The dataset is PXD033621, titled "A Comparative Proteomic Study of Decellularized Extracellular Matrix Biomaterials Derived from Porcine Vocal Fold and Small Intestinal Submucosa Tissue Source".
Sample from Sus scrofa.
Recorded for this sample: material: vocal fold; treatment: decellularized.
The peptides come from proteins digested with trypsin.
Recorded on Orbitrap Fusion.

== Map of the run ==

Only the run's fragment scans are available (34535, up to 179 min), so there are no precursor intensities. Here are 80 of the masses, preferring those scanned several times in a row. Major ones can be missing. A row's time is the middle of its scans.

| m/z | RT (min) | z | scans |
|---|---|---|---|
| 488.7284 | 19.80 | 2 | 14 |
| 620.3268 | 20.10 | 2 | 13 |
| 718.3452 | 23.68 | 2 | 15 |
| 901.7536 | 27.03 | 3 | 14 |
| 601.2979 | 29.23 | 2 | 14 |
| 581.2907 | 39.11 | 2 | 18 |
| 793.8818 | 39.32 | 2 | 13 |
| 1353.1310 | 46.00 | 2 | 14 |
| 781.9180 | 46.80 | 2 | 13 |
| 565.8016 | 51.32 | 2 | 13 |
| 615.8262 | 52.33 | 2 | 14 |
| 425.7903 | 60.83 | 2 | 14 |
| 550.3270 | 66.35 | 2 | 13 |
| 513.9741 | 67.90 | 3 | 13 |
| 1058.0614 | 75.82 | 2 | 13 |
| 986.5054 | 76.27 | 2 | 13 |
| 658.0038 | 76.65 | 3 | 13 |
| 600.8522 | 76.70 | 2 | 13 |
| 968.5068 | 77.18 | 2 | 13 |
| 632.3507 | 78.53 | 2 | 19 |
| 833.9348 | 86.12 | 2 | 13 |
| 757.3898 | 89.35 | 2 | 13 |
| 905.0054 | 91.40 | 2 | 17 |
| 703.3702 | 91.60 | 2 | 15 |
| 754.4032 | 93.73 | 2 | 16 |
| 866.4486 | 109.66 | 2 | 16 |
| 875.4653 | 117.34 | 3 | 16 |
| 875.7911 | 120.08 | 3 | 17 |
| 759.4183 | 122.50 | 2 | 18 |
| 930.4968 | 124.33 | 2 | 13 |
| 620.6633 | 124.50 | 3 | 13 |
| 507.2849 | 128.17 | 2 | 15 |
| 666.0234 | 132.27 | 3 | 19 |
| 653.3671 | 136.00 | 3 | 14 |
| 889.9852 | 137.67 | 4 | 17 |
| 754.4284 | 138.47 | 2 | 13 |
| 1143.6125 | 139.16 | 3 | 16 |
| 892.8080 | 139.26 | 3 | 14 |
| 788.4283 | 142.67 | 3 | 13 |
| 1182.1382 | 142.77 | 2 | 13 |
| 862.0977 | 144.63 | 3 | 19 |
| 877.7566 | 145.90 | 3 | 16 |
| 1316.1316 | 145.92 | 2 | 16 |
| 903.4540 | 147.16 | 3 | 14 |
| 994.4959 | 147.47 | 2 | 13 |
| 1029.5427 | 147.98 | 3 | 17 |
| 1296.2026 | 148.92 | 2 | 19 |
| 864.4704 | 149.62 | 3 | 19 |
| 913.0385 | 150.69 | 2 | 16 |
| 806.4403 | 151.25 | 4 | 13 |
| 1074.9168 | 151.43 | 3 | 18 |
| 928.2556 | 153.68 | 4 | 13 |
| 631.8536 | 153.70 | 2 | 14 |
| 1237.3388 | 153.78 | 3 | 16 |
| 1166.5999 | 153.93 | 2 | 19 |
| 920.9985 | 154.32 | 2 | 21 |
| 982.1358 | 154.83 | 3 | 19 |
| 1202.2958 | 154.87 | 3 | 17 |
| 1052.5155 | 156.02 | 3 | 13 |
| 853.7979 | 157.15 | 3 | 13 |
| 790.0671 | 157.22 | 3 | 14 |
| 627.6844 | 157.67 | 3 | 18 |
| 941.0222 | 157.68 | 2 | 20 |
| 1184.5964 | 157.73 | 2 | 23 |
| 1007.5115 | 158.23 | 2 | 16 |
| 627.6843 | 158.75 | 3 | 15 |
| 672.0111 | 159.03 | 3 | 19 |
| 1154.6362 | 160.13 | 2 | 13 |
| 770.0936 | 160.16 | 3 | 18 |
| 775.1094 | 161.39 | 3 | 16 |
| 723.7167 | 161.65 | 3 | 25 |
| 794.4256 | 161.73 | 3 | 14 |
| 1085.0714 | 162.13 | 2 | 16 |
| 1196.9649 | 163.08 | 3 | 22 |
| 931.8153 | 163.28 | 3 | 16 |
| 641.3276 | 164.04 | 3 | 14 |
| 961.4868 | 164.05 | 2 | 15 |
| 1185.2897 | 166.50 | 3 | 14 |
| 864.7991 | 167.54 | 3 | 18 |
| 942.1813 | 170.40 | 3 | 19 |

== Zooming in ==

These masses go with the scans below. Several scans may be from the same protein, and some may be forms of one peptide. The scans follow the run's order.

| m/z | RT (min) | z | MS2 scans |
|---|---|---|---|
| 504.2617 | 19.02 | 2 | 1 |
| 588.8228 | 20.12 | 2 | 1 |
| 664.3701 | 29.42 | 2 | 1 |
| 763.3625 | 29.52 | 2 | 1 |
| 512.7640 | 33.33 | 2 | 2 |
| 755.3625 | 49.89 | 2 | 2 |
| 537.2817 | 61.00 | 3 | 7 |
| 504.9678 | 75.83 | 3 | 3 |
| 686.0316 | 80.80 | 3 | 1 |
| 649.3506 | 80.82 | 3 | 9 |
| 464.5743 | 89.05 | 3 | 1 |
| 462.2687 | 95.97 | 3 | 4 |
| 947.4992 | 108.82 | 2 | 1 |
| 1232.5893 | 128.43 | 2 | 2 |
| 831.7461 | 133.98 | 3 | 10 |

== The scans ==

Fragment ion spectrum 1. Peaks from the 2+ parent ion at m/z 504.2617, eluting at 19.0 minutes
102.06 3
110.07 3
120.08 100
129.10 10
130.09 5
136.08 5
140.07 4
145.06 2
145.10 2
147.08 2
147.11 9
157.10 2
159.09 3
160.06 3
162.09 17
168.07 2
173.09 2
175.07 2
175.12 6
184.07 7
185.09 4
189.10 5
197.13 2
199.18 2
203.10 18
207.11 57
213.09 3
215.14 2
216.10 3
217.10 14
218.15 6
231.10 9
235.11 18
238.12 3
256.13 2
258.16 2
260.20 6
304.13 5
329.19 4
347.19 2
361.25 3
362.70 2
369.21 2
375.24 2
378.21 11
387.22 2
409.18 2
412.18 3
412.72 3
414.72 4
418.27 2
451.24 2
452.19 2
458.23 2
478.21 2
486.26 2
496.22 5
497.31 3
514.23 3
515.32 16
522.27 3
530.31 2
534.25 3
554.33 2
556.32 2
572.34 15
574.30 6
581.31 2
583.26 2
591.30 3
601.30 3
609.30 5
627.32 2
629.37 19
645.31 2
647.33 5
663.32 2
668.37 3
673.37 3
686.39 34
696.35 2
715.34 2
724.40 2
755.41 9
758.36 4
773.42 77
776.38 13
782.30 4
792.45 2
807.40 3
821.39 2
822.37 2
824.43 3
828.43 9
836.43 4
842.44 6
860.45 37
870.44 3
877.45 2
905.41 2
Candidate peptides:
1. FSSGGGPGTLK (confident)
Source protein: Keratin, type II cytoskeletal 7 (A0A8D0WWS4) (or a close relative)
Fragment annotation:
147.11 → y1
260.20 → y2
361.25 → y3
418.27 → y4
515.32 → y5
258.16 → y5++
572.34 → y6
629.37 → y7
686.39 → y8
773.42 → y9
860.45 → y10
235.11 → b2
129.10 → y1-H2O
130.09 → y1-NH3
497.31 → y5-H2O
554.33 → y6-H2O
668.37 → y8-H2O
755.41 → y9-H2O
378.21 → y9-H2O++
842.44 → y10-H2O
217.10 → b2-H2O
304.13 → b3-H2O
207.11 → a2
145.06 → int. SG
147.08 → int. SS-CO
175.07 → int. SS
197.13 → int. TL-H2O
215.14 → int. TL
238.12 → int. PGT-H2O
256.13 → int. PGT
369.21 → int. PGTL
120.08 → imm(F)

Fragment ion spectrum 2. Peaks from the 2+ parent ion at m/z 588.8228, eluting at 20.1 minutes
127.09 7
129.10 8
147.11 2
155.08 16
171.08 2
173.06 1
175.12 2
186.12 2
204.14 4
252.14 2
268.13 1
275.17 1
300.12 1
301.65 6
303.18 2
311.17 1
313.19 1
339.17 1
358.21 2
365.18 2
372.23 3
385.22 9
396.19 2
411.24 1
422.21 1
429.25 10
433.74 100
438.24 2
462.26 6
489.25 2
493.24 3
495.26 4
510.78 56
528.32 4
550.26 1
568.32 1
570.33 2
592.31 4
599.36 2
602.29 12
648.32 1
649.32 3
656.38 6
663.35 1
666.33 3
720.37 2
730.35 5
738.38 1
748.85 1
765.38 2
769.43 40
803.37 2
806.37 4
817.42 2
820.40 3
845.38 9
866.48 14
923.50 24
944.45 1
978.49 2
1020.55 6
Candidate peptides: not identified

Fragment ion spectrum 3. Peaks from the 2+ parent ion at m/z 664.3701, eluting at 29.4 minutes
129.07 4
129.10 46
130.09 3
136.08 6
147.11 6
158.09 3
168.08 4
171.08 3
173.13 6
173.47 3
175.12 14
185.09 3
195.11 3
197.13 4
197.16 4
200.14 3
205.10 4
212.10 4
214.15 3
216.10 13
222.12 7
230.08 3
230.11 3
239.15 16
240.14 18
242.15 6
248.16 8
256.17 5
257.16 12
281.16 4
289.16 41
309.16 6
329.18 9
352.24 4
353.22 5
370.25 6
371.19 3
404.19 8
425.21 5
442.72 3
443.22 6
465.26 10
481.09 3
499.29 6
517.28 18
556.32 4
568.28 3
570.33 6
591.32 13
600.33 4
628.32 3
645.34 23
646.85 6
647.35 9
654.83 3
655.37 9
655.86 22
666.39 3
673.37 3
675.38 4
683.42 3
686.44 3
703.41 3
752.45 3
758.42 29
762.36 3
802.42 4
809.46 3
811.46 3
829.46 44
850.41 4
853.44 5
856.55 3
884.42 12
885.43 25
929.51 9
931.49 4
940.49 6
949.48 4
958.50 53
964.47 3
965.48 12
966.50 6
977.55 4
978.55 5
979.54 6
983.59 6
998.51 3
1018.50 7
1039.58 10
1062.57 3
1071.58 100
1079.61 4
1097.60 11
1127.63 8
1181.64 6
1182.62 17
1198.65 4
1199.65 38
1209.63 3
Candidate peptides:
1. KQLEALQLDGGR (confident)
Source protein: Keratin, type II cytoskeletal 7 (A0A8D0WWS4) (or a close relative)
Fragment annotation:
175.12 → y1
289.16 → y3
404.19 → y4
517.28 → y5
645.34 → y6
758.42 → y7
829.46 → y8
958.50 → y9
1071.58 → y10
1199.65 → y11
600.33 → y11++
257.16 → b2
370.25 → b3
499.29 → b4
570.33 → b5
683.42 → b6
1039.58 → b9
158.09 → y1-NH3
628.32 → y6-NH3
940.49 → y9-H2O
1181.64 → y11-H2O
1182.62 → y11-NH3
591.32 → y11-H2O++
239.15 → b2-H2O
240.14 → b2-NH3
352.24 → b3-H2O
353.22 → b3-NH3
666.39 → b6-NH3
655.37 → precursor-H2O++
655.86 → precursor-NH3++
214.15 → int. QL-CO
230.08 → int. DGG
242.15 → int. QL
371.19 → int. QLE

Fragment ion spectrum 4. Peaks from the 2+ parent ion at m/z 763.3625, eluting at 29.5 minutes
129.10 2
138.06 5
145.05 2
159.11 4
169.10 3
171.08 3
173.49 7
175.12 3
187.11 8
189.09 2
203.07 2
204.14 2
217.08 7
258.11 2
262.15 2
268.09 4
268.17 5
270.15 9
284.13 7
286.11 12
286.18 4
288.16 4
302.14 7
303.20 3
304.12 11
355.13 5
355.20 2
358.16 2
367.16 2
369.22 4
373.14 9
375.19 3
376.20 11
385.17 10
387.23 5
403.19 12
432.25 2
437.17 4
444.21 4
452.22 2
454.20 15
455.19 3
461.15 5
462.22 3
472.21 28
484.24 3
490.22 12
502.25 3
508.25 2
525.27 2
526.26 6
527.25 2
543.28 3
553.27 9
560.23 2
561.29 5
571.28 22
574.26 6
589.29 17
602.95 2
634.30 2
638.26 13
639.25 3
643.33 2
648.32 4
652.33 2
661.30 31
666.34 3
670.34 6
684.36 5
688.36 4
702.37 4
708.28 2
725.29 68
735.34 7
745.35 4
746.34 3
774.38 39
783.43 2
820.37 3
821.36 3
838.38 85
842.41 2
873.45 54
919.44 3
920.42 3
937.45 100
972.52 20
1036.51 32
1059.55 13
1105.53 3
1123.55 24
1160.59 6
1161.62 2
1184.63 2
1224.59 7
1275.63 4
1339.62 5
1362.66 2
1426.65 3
Candidate peptides:
1. VSDTSVVLSM(+15.99)DNSR (confident)
Source protein: Keratin, type II cytoskeletal 7 (A0A8D0WWS4) (or a close relative)
Fragment annotation:
175.12 → y1
262.15 → y2
376.20 → y3
638.26 → y5
725.29 → y6
838.38 → y7
937.45 → y8
1036.51 → y9
1123.55 → y10
1224.59 → y11
1339.62 → y12
1426.65 → y13
187.11 → b2
302.14 → b3
403.19 → b4
490.22 → b5
589.29 → b6
688.36 → b7
574.26 → y5-CH4SO
661.30 → y6-CH4SO
774.38 → y7-CH4SO
820.37 → y7-H2O
873.45 → y8-CH4SO
919.44 → y8-H2O
920.42 → y8-NH3
972.52 → y9-CH4SO
1059.55 → y10-CH4SO
1105.53 → y10-H2O
1160.59 → y11-CH4SO
1275.63 → y12-CH4SO
1362.66 → y13-CH4SO
169.10 → b2-H2O
284.13 → b3-H2O
385.17 → b4-H2O
472.21 → b5-H2O
571.28 → b6-H2O
670.34 → b7-H2O
783.43 → b8-H2O
159.11 → a2
375.19 → a4
462.22 → a5
561.29 → a6
171.08 → int. TS-H2O
189.09 → int. TS
203.07 → int. SD
217.08 → int. DT
268.17 → int. SVV-H2O
270.15 → int. TSV-H2O
286.11 → int. SDT-H2O
286.18 → int. SVV
288.16 → int. TSV
304.12 → int. SDT
387.23 → int. TSVV

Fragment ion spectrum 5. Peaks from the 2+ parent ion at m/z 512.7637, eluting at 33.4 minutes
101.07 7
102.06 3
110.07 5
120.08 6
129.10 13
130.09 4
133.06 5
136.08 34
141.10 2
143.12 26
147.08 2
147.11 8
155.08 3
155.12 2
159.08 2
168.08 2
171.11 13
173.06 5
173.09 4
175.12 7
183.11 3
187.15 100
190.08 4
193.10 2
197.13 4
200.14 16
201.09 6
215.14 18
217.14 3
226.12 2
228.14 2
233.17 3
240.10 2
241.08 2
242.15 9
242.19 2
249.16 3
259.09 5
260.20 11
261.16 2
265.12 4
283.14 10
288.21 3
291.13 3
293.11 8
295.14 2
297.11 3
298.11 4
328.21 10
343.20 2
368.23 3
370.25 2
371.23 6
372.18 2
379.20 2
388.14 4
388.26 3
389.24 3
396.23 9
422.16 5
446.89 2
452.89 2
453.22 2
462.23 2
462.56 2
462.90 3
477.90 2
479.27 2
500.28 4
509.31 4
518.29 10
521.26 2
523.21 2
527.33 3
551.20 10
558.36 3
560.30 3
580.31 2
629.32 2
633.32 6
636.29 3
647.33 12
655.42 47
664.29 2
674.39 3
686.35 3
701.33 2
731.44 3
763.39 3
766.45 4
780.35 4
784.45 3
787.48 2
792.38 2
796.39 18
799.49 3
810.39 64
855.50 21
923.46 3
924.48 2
Candidate peptides:
1. TLYEEELK (confident)
Source protein: Keratin, type II cytoskeletal 7 (A0A8D0WWS4) (or a close relative)
Fragment annotation:
147.11 → y1
260.20 → y2
389.24 → y3
518.29 → y4
647.33 → y5
810.39 → y6
215.14 → b2
636.29 → b5
129.10 → y1-H2O
130.09 → y1-NH3
242.19 → y2-H2O
371.23 → y3-H2O
500.28 → y4-H2O
629.32 → y5-H2O
792.38 → y6-H2O
197.13 → b2-H2O
187.15 → a2
241.08 → int. EE-H2O
259.09 → int. EE
265.12 → int. YE-CO
293.11 → int. YE
372.18 → int. EEL
388.14 → int. EEE
422.16 → int. YEE
551.20 → int. YEEE
102.06 → imm(E)
136.08 → imm(Y)

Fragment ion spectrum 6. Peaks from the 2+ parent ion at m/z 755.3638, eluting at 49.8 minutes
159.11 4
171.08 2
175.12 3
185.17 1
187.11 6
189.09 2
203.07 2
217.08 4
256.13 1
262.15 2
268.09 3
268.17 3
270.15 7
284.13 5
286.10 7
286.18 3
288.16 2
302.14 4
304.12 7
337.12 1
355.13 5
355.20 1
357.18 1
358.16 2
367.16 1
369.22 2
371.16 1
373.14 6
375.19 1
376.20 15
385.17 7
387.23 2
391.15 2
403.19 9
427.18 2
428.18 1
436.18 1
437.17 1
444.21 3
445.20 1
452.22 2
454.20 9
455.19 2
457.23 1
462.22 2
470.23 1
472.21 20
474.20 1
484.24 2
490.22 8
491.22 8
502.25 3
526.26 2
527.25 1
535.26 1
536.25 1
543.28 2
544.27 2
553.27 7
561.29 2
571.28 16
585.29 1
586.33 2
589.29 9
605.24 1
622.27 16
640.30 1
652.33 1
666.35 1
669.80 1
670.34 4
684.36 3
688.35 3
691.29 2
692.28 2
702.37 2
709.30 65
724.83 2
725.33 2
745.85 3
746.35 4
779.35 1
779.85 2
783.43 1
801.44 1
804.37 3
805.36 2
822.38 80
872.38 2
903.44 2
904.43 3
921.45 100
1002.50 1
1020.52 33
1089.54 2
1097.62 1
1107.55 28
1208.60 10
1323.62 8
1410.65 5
Against scan 4, this peptide measures about 16.00 Da lighter. Shared peaks include scan 4's b3, b4, b5, b6, b7, y1, y2 and y3. Moved by the same mass: that scan's y5 to 622.27, y6 to 709.30, y7 to 822.38, y8 to 921.45, y9 to 1020.52.
Candidate peptides:
1. VSDTSVVLSMDNSR (confident)
Source protein: Keratin, type II cytoskeletal 7 (A0A8D0WWS4) (or a close relative)
Fragment annotation:
175.12 → y1
262.15 → y2
376.20 → y3
491.22 → y4
622.27 → y5
709.30 → y6
822.38 → y7
921.45 → y8
1020.52 → y9
1107.55 → y10
1208.60 → y11
1323.62 → y12
1410.65 → y13
187.11 → b2
302.14 → b3
403.19 → b4
490.22 → b5
589.29 → b6
688.35 → b7
801.44 → b8
474.20 → y4-NH3
605.24 → y5-NH3
691.29 → y6-H2O
692.28 → y6-NH3
804.37 → y7-H2O
903.44 → y8-H2O
904.43 → y8-NH3
1002.50 → y9-H2O
502.25 → y9-NH3++
1089.54 → y10-H2O
284.13 → b3-H2O
385.17 → b4-H2O
472.21 → b5-H2O
571.28 → b6-H2O
670.34 → b7-H2O
783.43 → b8-H2O
159.11 → a2
375.19 → a4
462.22 → a5
561.29 → a6
171.08 → int. TS-H2O
189.09 → int. TS
203.07 → int. SD
217.08 → int. DT
268.17 → int. SVV-H2O
270.15 → int. TSV-H2O
286.10 → int. SDT-H2O
286.18 → int. SVV
288.16 → int. TSV
304.12 → int. SDT
387.23 → int. TSVV
391.15 → int. SDTS

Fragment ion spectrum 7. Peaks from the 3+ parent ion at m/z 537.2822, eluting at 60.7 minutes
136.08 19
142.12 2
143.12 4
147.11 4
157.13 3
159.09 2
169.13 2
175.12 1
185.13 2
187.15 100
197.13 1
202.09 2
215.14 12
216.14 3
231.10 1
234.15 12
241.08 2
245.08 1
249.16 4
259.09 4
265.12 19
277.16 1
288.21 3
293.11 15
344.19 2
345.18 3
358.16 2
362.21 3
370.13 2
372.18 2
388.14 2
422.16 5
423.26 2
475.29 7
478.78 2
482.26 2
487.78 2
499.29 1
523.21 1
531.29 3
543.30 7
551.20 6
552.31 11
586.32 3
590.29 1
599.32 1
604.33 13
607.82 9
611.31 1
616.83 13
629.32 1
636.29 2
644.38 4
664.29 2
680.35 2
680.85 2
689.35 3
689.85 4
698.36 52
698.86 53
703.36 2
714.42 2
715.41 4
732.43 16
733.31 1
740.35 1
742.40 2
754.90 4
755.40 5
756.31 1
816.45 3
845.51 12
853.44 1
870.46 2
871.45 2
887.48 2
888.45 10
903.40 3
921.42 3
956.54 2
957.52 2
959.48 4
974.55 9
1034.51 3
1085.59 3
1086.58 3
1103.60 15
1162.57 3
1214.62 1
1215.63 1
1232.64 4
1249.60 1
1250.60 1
Against scan 5, this peptide measures about 585.31 Da heavier. Shared peaks include scan 5's b2, b5 and y1. Moved by the same mass: scan 5's y2 to 845.51 (y7 here), y3 to 974.55 (y8 here), y4 to 1103.60 (y9 here), y5 to 1232.64 (y10 here).
Candidate peptides:
1. TLYEEELKELQSK (confident)
Source protein: Keratin, type II cytoskeletal 7 (A0A8D0WWS4) (or a close relative)
Fragment annotation:
147.11 → y1
234.15 → y2
362.21 → y3
475.29 → y4
604.33 → y5
732.43 → y6
845.51 → y7
423.26 → y7++
974.55 → y8
487.78 → y8++
1103.60 → y9
552.31 → y9++
1232.64 → y10
616.83 → y10++
698.36 → y11++
754.90 → y12++
215.14 → b2
636.29 → b5
216.14 → y2-H2O
344.19 → y3-H2O
345.18 → y3-NH3
586.32 → y5-H2O
714.42 → y6-H2O
956.54 → y8-H2O
957.52 → y8-NH3
478.78 → y8-H2O++
1085.59 → y9-H2O
1086.58 → y9-NH3
543.30 → y9-H2O++
1214.62 → y10-H2O
1215.63 → y10-NH3
607.82 → y10-H2O++
689.35 → y11-H2O++
197.13 → b2-H2O
680.35 → b11-NH3++
187.15 → a2
231.10 → int. EE-CO
241.08 → int. EE-H2O
249.16 → int. LY-CO
259.09 → int. EE
265.12 → int. YE-CO
277.16 → int. LY
293.11 → int. YE
370.13 → int. EEE-H2O
372.18 → int. EEL
388.14 → int. EEE
422.16 → int. YEE
499.29 → int. KELQ
551.20 → int. YEEE
136.08 → imm(Y)
680.85 → b11-NH3++ iso1
689.85 → y11-H2O++ iso1
698.86 → y11++ iso1
755.40 → y12++ iso1

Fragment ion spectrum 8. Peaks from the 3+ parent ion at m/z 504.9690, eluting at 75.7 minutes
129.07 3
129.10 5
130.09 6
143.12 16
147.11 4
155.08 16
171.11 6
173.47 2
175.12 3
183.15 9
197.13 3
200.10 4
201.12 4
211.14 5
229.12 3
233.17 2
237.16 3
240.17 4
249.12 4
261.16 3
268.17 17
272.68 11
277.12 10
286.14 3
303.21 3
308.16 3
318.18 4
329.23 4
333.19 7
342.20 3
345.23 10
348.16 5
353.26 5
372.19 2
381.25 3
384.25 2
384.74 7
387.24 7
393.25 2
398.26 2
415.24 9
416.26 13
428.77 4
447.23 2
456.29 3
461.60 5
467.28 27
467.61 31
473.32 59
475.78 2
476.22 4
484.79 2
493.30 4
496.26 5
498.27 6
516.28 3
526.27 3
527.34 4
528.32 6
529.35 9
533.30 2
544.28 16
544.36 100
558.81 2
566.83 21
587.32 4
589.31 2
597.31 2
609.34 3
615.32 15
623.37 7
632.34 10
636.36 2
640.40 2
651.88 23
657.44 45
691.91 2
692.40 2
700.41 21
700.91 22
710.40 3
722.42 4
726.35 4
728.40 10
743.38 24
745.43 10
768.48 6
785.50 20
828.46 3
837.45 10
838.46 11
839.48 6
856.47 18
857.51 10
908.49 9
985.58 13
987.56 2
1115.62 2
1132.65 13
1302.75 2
Candidate peptides:
1. LPGIFEAQIAGLRK (confident)
Source protein: Keratin, type II cytoskeletal 7 (A0A8D0WWS4) (or a close relative)
Fragment annotation:
147.11 → y1
303.21 → y2
473.32 → y4
237.16 → y4++
544.36 → y5
272.68 → y5++
657.44 → y6
329.23 → y6++
785.50 → y7
393.25 → y7++
428.77 → y8++
985.58 → y9
493.30 → y9++
1132.65 → y10
566.83 → y10++
623.37 → y11++
1302.75 → y12
651.88 → y12++
700.41 → y13++
467.28 → y13+++
211.14 → b2
268.17 → b3
381.25 → b4
528.32 → b5
728.40 → b7
129.10 → y1-H2O
130.09 → y1-NH3
456.29 → y4-NH3
527.34 → y5-NH3
768.48 → y7-NH3
384.74 → y7-NH3++
484.79 → y9-NH3++
1115.62 → y10-NH3
691.91 → y13-NH3++
838.46 → b8-H2O
183.15 → a2
240.17 → a3
353.26 → a4
129.07 → int. AG
143.12 → int. GI-CO
155.08 → int. PG
171.11 → int. GI
200.10 → int. AQ
233.17 → int. IF-CO
249.12 → int. FE-CO
261.16 → int. IF
277.12 → int. FE
318.18 → int. GIF
348.16 → int. FEA
398.26 → int. AGLR
415.24 → int. PGIF
447.23 → int. GIFE
476.22 → int. FEAQ
544.28 → int. PGIFE
615.32 → int. PGIFEA
467.61 → y13+++ iso1
700.91 → y13++ iso1

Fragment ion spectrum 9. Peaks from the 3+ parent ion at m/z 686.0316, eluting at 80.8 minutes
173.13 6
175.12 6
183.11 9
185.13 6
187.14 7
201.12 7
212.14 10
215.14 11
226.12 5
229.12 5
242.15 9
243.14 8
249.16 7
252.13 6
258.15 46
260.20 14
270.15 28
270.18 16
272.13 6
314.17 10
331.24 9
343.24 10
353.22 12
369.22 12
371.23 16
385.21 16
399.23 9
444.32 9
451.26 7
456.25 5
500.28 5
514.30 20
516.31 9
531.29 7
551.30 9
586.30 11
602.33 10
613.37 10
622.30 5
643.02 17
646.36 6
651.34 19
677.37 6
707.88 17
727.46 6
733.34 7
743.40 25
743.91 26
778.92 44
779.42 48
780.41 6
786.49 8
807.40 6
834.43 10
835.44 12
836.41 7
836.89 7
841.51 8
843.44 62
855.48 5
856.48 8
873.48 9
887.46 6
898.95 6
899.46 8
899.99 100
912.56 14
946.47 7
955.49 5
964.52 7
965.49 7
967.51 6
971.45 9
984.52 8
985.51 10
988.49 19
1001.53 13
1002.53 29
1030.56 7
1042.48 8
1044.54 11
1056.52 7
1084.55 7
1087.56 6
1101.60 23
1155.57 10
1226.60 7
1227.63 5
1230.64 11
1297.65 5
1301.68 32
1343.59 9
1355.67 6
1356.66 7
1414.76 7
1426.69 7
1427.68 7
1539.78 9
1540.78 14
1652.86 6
Candidate peptides:
1. AK(+58.01)LEAAIAEAEDRGELALK (leaning)
Source protein: Keratin, type II cytoskeletal 7 (A0A8D0WWS4) (or a close relative), if the peptide is right
Fragment annotation:
260.20 → y2
331.24 → y3
444.32 → y4
786.49 → y7
451.26 → y8++
1030.56 → y9
1101.60 → y10
551.30 → y10++
1230.64 → y11
1301.68 → y12
651.34 → y12++
1414.76 → y13
707.88 → y13++
743.40 → y14++
778.92 → y15++
843.44 → y16++
899.99 → y17++
258.15 → b2
371.23 → b3
500.28 → b4
898.95 → b17++
834.43 → y16-H2O++
984.52 → y18-NH3++
353.22 → b3-H2O
369.22 → b7-H2O++
343.24 → a3
185.13 → int. AI
215.14 → int. LE-CO
243.14 → int. LE
272.13 → int. EAA
314.17 → int. LEA
385.21 → int. LEAA
743.91 → y14++ iso1
779.42 → y15++ iso1
899.46 → b17++ iso1

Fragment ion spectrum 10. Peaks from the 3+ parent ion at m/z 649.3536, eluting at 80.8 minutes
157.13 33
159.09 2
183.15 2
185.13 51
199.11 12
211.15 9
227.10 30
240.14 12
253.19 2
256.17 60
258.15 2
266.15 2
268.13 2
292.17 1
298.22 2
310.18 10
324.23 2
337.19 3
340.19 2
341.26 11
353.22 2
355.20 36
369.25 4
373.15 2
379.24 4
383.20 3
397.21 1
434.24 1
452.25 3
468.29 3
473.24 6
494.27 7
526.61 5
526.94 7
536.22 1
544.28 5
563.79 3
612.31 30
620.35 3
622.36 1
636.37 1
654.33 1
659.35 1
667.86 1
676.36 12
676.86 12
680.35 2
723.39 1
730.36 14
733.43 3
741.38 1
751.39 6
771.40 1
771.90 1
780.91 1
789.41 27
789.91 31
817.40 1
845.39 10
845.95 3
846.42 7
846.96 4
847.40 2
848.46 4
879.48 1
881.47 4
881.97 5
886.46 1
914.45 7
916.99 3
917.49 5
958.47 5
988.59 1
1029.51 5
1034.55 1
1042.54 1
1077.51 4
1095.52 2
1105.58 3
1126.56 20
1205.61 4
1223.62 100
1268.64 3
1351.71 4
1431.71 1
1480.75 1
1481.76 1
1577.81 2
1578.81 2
Candidate peptides:
1. LAALPEKPPAIDWAYYK (confident)
Source protein: ATP synthase peripheral stalk subunit d, mitochondrial (ATP5PD, A0A8D0MU98)
Fragment annotation:
310.18 → y2
473.24 → y3
544.28 → y4
730.36 → y5
845.39 → y6
958.47 → y7
1029.51 → y8
1126.56 → y9
563.79 → y9++
1223.62 → y10
612.31 → y10++
1351.71 → y11
676.36 → y11++
1480.75 → y12
1577.81 → y13
789.41 → y13++
845.95 → y14++
881.47 → y15++
916.99 → y16++
185.13 → b2
256.17 → b3
369.25 → b4
988.59 → b10
292.17 → y2-H2O
1205.61 → y10-H2O
353.22 → b7-H2O++
157.13 → a2
341.26 → a4
183.15 → int. LP-CO
199.11 → int. PE-CO
211.15 → int. LP
227.10 → int. PE
240.14 → int. EK-H2O
258.15 → int. EK
266.15 → int. PPA
337.19 → int. PEK-H2O
340.19 → int. LPE
355.20 → int. PEK
373.15 → int. DWA
379.24 → int. PPAI
397.21 → int. PAID
452.25 → int. PEKP
468.29 → int. LPEK
494.27 → int. PPAID
536.22 → int. DWAY
620.35 → int. PEKPPA
654.33 → int. PAIDWA
680.35 → int. PPAIDW
159.09 → imm(W)
676.86 → y11++ iso1
789.91 → y13++ iso1
881.97 → y15++ iso1
917.49 → y16++ iso1
1481.76 → y12 iso1
1578.81 → y13 iso1

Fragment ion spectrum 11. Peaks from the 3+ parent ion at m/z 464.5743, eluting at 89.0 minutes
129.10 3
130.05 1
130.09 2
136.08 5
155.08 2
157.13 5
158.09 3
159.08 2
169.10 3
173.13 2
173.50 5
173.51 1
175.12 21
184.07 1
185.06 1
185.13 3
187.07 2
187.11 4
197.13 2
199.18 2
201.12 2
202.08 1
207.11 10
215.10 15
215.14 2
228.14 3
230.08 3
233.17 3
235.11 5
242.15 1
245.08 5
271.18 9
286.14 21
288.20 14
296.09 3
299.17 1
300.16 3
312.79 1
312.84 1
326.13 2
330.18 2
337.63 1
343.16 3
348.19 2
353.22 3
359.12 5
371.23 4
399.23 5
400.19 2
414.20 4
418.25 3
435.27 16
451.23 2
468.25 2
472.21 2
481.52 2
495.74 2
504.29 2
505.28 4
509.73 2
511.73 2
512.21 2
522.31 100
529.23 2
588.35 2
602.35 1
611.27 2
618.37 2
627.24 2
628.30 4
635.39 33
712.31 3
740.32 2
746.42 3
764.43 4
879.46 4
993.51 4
Candidate peptides:
1. VDALNDEISFLR (fairly confident)
Source protein: Keratin, type II cytoskeletal 7 (A0A8D0WWS4) (or a close relative)
Fragment annotation:
175.12 → y1
288.20 → y2
435.27 → y3
522.31 → y4
635.39 → y5
764.43 → y6
879.46 → y7
993.51 → y8
215.10 → b2
286.14 → b3
399.23 → b4
628.30 → b6
158.09 → y1-NH3
271.18 → y2-NH3
418.25 → y3-NH3
504.29 → y4-H2O
505.28 → y4-NH3
618.37 → y5-NH3
746.42 → y6-H2O
611.27 → b6-NH3
740.32 → b7-NH3
187.11 → a2
371.23 → a4
157.13 → int. AL-CO
159.08 → int. DA-CO
173.13 → int. IS-CO
185.13 → int. AL
187.07 → int. DA
201.12 → int. IS
202.08 → int. ND-CO
207.11 → int. SF-CO
228.14 → int. LN
230.08 → int. ND
235.11 → int. SF
245.08 → int. DE
299.17 → int. ALN
300.16 → int. DAL
330.18 → int. ISF-H2O
343.16 → int. LND
348.19 → int. ISF
359.12 → int. NDE
414.20 → int. DALN
472.21 → int. LNDE

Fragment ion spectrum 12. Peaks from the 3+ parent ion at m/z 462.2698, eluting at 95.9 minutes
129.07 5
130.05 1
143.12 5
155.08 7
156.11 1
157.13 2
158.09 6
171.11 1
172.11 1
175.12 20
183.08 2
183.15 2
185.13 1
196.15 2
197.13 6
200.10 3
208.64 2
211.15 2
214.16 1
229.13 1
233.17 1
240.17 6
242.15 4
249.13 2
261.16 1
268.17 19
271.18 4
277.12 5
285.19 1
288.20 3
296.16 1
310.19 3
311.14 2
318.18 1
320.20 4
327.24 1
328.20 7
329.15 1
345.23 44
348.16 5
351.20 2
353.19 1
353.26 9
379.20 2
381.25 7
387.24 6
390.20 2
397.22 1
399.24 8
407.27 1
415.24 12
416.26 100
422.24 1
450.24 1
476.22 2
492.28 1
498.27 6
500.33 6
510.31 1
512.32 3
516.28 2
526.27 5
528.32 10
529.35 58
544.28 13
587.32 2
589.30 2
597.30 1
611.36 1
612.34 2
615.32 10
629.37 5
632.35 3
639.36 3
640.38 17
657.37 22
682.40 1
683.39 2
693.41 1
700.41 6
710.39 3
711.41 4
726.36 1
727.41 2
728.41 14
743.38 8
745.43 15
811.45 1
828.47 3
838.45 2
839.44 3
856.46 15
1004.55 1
Against scan 8, the neutral mass is about 128.10 Da lighter. The peaks in common include scan 8's b2, b3, b4, b5 and b7. Shifted by that mass, divided by the ion's charge: scan 8's y2 to 175.12 (y1 here), y4 to 345.23 (y3 here), y5 to 416.26 (y4 here), y5++ to 208.64 (y4++ here), y6 to 529.35 (y5 here).
Candidate peptides:
1. LPGIFEAQIAGLR (confident)
Source protein: Keratin, type II cytoskeletal 7 (A0A8D0WWS4) (or a close relative)
Fragment annotation:
175.12 → y1
288.20 → y2
345.23 → y3
416.26 → y4
208.64 → y4++
529.35 → y5
211.15 → b2
268.17 → b3
381.25 → b4
528.32 → b5
728.41 → b7
856.46 → b8
158.09 → y1-NH3
271.18 → y2-NH3
328.20 → y3-NH3
399.24 → y4-NH3
512.32 → y5-NH3
640.38 → y6-NH3
510.31 → b5-H2O
639.36 → b6-H2O
710.39 → b7-H2O
838.45 → b8-H2O
839.44 → b8-NH3
183.15 → a2
240.17 → a3
353.26 → a4
500.33 → a5
700.41 → a7
828.47 → a8
129.07 → int. AG
143.12 → int. GI-CO
155.08 → int. PG
157.13 → int. IA-CO
171.11 → int. GI
172.11 → int. AQ-CO
185.13 → int. IA
200.10 → int. AQ
214.16 → int. QI-CO
233.17 → int. IF-CO
242.15 → int. QI
249.13 → int. FE-CO
261.16 → int. IF
277.12 → int. FE
311.14 → int. EAQ-H2O
318.18 → int. GIF
329.15 → int. EAQ
348.16 → int. FEA
390.20 → int. IFE
415.24 → int. PGIF
476.22 → int. FEAQ
544.28 → int. PGIFE
615.32 → int. PGIFEA

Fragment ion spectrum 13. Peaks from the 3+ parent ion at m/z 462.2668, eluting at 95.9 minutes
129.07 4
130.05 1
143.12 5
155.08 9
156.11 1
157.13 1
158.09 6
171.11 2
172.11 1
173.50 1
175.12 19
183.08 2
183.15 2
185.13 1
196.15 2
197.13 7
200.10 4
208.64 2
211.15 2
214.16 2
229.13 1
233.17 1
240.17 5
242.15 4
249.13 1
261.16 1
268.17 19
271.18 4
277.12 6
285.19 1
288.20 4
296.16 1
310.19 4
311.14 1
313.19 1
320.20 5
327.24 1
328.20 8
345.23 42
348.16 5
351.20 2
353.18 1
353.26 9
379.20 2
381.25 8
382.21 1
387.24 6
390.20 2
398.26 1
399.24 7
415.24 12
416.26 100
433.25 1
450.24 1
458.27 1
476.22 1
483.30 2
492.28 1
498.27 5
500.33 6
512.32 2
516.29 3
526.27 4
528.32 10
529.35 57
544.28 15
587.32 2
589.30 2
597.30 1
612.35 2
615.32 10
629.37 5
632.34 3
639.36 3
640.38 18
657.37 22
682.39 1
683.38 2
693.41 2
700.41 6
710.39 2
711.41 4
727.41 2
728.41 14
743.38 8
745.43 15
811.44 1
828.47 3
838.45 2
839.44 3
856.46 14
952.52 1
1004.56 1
The same precursor as scan 12 and at about the same time. The peaks in common include scan 12's b5, b8, y1, y2, y3, y4, y4++ and y5.
Candidate peptides:
1. LPGIFEAQIAGLR (fairly confident)
Source protein: Keratin, type II cytoskeletal 7 (A0A8D0WWS4) (or a close relative)
Fragment annotation:
175.12 → y1
288.20 → y2
345.23 → y3
416.26 → y4
208.64 → y4++
529.35 → y5
1004.56 → y9
211.15 → b2
268.17 → b3
381.25 → b4
528.32 → b5
856.46 → b8
158.09 → y1-NH3
271.18 → y2-NH3
328.20 → y3-NH3
398.26 → y4-H2O
399.24 → y4-NH3
512.32 → y5-NH3
640.38 → y6-NH3
639.36 → b6-H2O
710.39 → b7-H2O
838.45 → b8-H2O
839.44 → b8-NH3
952.52 → b9-NH3
183.15 → a2
240.17 → a3
353.26 → a4
500.33 → a5
828.47 → a8
129.07 → int. AG
143.12 → int. GI-CO
155.08 → int. PG
157.13 → int. IA-CO
171.11 → int. GI
172.11 → int. AQ-CO
185.13 → int. IA
200.10 → int. AQ
214.16 → int. QI-CO
233.17 → int. IF-CO
242.15 → int. QI
249.13 → int. FE-CO
261.16 → int. IF
277.12 → int. FE
313.19 → int. AQI
348.16 → int. FEA
390.20 → int. IFE
415.24 → int. PGIF
476.22 → int. FEAQ
544.28 → int. PGIFE
615.32 → int. PGIFEA

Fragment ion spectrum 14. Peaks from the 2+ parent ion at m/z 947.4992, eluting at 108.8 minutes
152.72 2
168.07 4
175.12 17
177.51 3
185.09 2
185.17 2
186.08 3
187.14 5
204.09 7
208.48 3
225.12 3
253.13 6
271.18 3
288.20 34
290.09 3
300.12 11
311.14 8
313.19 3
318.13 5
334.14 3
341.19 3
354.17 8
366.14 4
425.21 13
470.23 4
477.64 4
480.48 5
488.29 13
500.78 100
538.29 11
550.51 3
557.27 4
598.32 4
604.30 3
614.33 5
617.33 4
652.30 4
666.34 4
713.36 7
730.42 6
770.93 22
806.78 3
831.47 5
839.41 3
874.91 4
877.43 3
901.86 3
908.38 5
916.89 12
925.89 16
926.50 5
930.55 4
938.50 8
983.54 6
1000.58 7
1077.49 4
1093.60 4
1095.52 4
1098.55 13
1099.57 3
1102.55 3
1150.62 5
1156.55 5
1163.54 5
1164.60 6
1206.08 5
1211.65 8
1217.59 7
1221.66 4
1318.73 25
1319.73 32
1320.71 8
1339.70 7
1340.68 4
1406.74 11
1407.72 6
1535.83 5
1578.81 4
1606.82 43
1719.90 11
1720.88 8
Candidate peptides:
1. (-17.03)-QLEALQLDGGRLEAELR (fairly confident)
Source protein: Keratin, type II cytoskeletal 7 (A0A8D0WWS4) (or a close relative)
Fragment annotation:
175.12 → y1
288.20 → y2
488.29 → y4
617.33 → y5
730.42 → y6
1000.58 → y9
500.78 → y9++
770.93 → y14++
225.12 → b2
354.17 → b3
425.21 → b4
538.29 → b5
666.34 → b6
1164.60 → b11
1406.74 → b13
1606.82 → b15
1719.90 → b16
271.18 → y2-NH3
926.50 → y8-NH3
983.54 → y9-NH3
1098.55 → y10-NH3
1211.65 → y11-NH3
1339.70 → y12-NH3
877.43 → b8-NH3
938.50 → precursor-H2O++

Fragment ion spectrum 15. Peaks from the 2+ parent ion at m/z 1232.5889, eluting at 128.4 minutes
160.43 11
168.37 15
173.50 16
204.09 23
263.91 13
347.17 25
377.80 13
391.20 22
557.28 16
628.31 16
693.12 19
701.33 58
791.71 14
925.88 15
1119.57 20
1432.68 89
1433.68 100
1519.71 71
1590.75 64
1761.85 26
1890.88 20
Candidate peptides:
1. AGFALDEGLASPTDAFTVFYSER (fairly confident)
Source protein: Aminoacylase-1 (ACY1, P37111)
Fragment annotation:
391.20 → y3
701.33 → y5
1432.68 → y12
1519.71 → y13
1590.75 → y14
347.17 → b4
557.28 → b6-H2O
1433.68 → y12 iso1

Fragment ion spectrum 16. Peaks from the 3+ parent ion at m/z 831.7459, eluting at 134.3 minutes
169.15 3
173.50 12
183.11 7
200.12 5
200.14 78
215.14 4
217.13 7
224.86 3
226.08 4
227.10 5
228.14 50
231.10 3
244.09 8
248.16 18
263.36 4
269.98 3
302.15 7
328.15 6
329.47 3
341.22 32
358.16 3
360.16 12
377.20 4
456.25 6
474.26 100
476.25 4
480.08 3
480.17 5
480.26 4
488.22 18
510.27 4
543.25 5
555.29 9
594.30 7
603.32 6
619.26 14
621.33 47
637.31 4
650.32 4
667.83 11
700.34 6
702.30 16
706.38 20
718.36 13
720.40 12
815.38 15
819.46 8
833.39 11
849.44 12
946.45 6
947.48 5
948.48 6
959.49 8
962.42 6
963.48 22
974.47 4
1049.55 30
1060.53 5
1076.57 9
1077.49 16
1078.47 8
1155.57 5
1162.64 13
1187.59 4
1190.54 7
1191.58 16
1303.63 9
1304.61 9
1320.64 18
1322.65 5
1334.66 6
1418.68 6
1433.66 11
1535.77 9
Candidate peptides:
1. NIIPFDQMTIEDLNEVFPETK (confident)
Source protein: ATP synthase peripheral stalk subunit d, mitochondrial (ATP5PD, A0A8D0MU98)
Fragment annotation:
248.16 → y2
377.20 → y3
474.26 → y4
621.33 → y5
720.40 → y6
849.44 → y7
963.48 → y8
1076.57 → y9
1191.58 → y10
1320.64 → y11
228.14 → b2
341.22 → b3
1060.53 → b9
456.25 → y4-H2O
603.32 → y5-H2O
946.45 → y8-NH3
1303.63 → y11-NH3
200.14 → a2
215.14 → int. TI
227.10 → int. PE
231.10 → int. ET
244.09 → int. DQ
328.15 → int. PET
358.16 → int. IED
360.16 → int. PFD
488.22 → int. PFDQ
619.26 → int. PFDQM

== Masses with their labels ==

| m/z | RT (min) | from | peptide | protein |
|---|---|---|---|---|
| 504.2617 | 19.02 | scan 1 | FSSGGGPGTLK | Keratin, type II cytoskeletal 7 (A0A8D0WWS4) (or a close relative) |
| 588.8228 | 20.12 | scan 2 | no label | - |
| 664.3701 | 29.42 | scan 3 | KQLEALQLDGGR | Keratin, type II cytoskeletal 7 (A0A8D0WWS4) (or a close relative) |
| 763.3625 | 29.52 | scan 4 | VSDTSVVLSM(+15.99)DNSR | Keratin, type II cytoskeletal 7 (A0A8D0WWS4) (or a close relative) |
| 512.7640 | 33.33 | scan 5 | TLYEEELK | Keratin, type II cytoskeletal 7 (A0A8D0WWS4) (or a close relative) |
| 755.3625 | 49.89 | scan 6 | VSDTSVVLSMDNSR | Keratin, type II cytoskeletal 7 (A0A8D0WWS4) (or a close relative) |
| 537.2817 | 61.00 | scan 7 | TLYEEELKELQSK | Keratin, type II cytoskeletal 7 (A0A8D0WWS4) (or a close relative) |
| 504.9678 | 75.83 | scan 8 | LPGIFEAQIAGLRK | Keratin, type II cytoskeletal 7 (A0A8D0WWS4) (or a close relative) |
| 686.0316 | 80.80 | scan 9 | AK(+58.01)LEAAIAEAEDRGELALK (uncertain) | Keratin, type II cytoskeletal 7 (A0A8D0WWS4) (or a close relative), if the peptide is right |
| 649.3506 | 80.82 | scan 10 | LAALPEKPPAIDWAYYK | ATP5PD |
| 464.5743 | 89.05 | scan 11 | VDALNDEISFLR | Keratin, type II cytoskeletal 7 (A0A8D0WWS4) (or a close relative) |
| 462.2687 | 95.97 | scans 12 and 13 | LPGIFEAQIAGLR | Keratin, type II cytoskeletal 7 (A0A8D0WWS4) (or a close relative) |
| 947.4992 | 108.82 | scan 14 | (-17.03)-QLEALQLDGGRLEAELR | Keratin, type II cytoskeletal 7 (A0A8D0WWS4) (or a close relative) |
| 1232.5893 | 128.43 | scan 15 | AGFALDEGLASPTDAFTVFYSER | ACY1 |
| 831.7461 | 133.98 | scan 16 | NIIPFDQMTIEDLNEVFPETK | ATP5PD |

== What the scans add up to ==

- Scans 1, 3, 4, 5, 6, 7, 8, 11, 12, 13 and 14: 9 peptides of Keratin, type II cytoskeletal 7 (A0A8D0WWS4). These scans cover residues 140-170, 218-256 and 442-452 of its 468 residues. Scan 9 may belong here too.
- Scans 10 and 16: 2 peptides of ATP synthase peripheral stalk subunit d, mitochondrial (ATP5PD, A0A8D0MU98). These scans cover residues 52-68 and 134-154 of its 171 residues.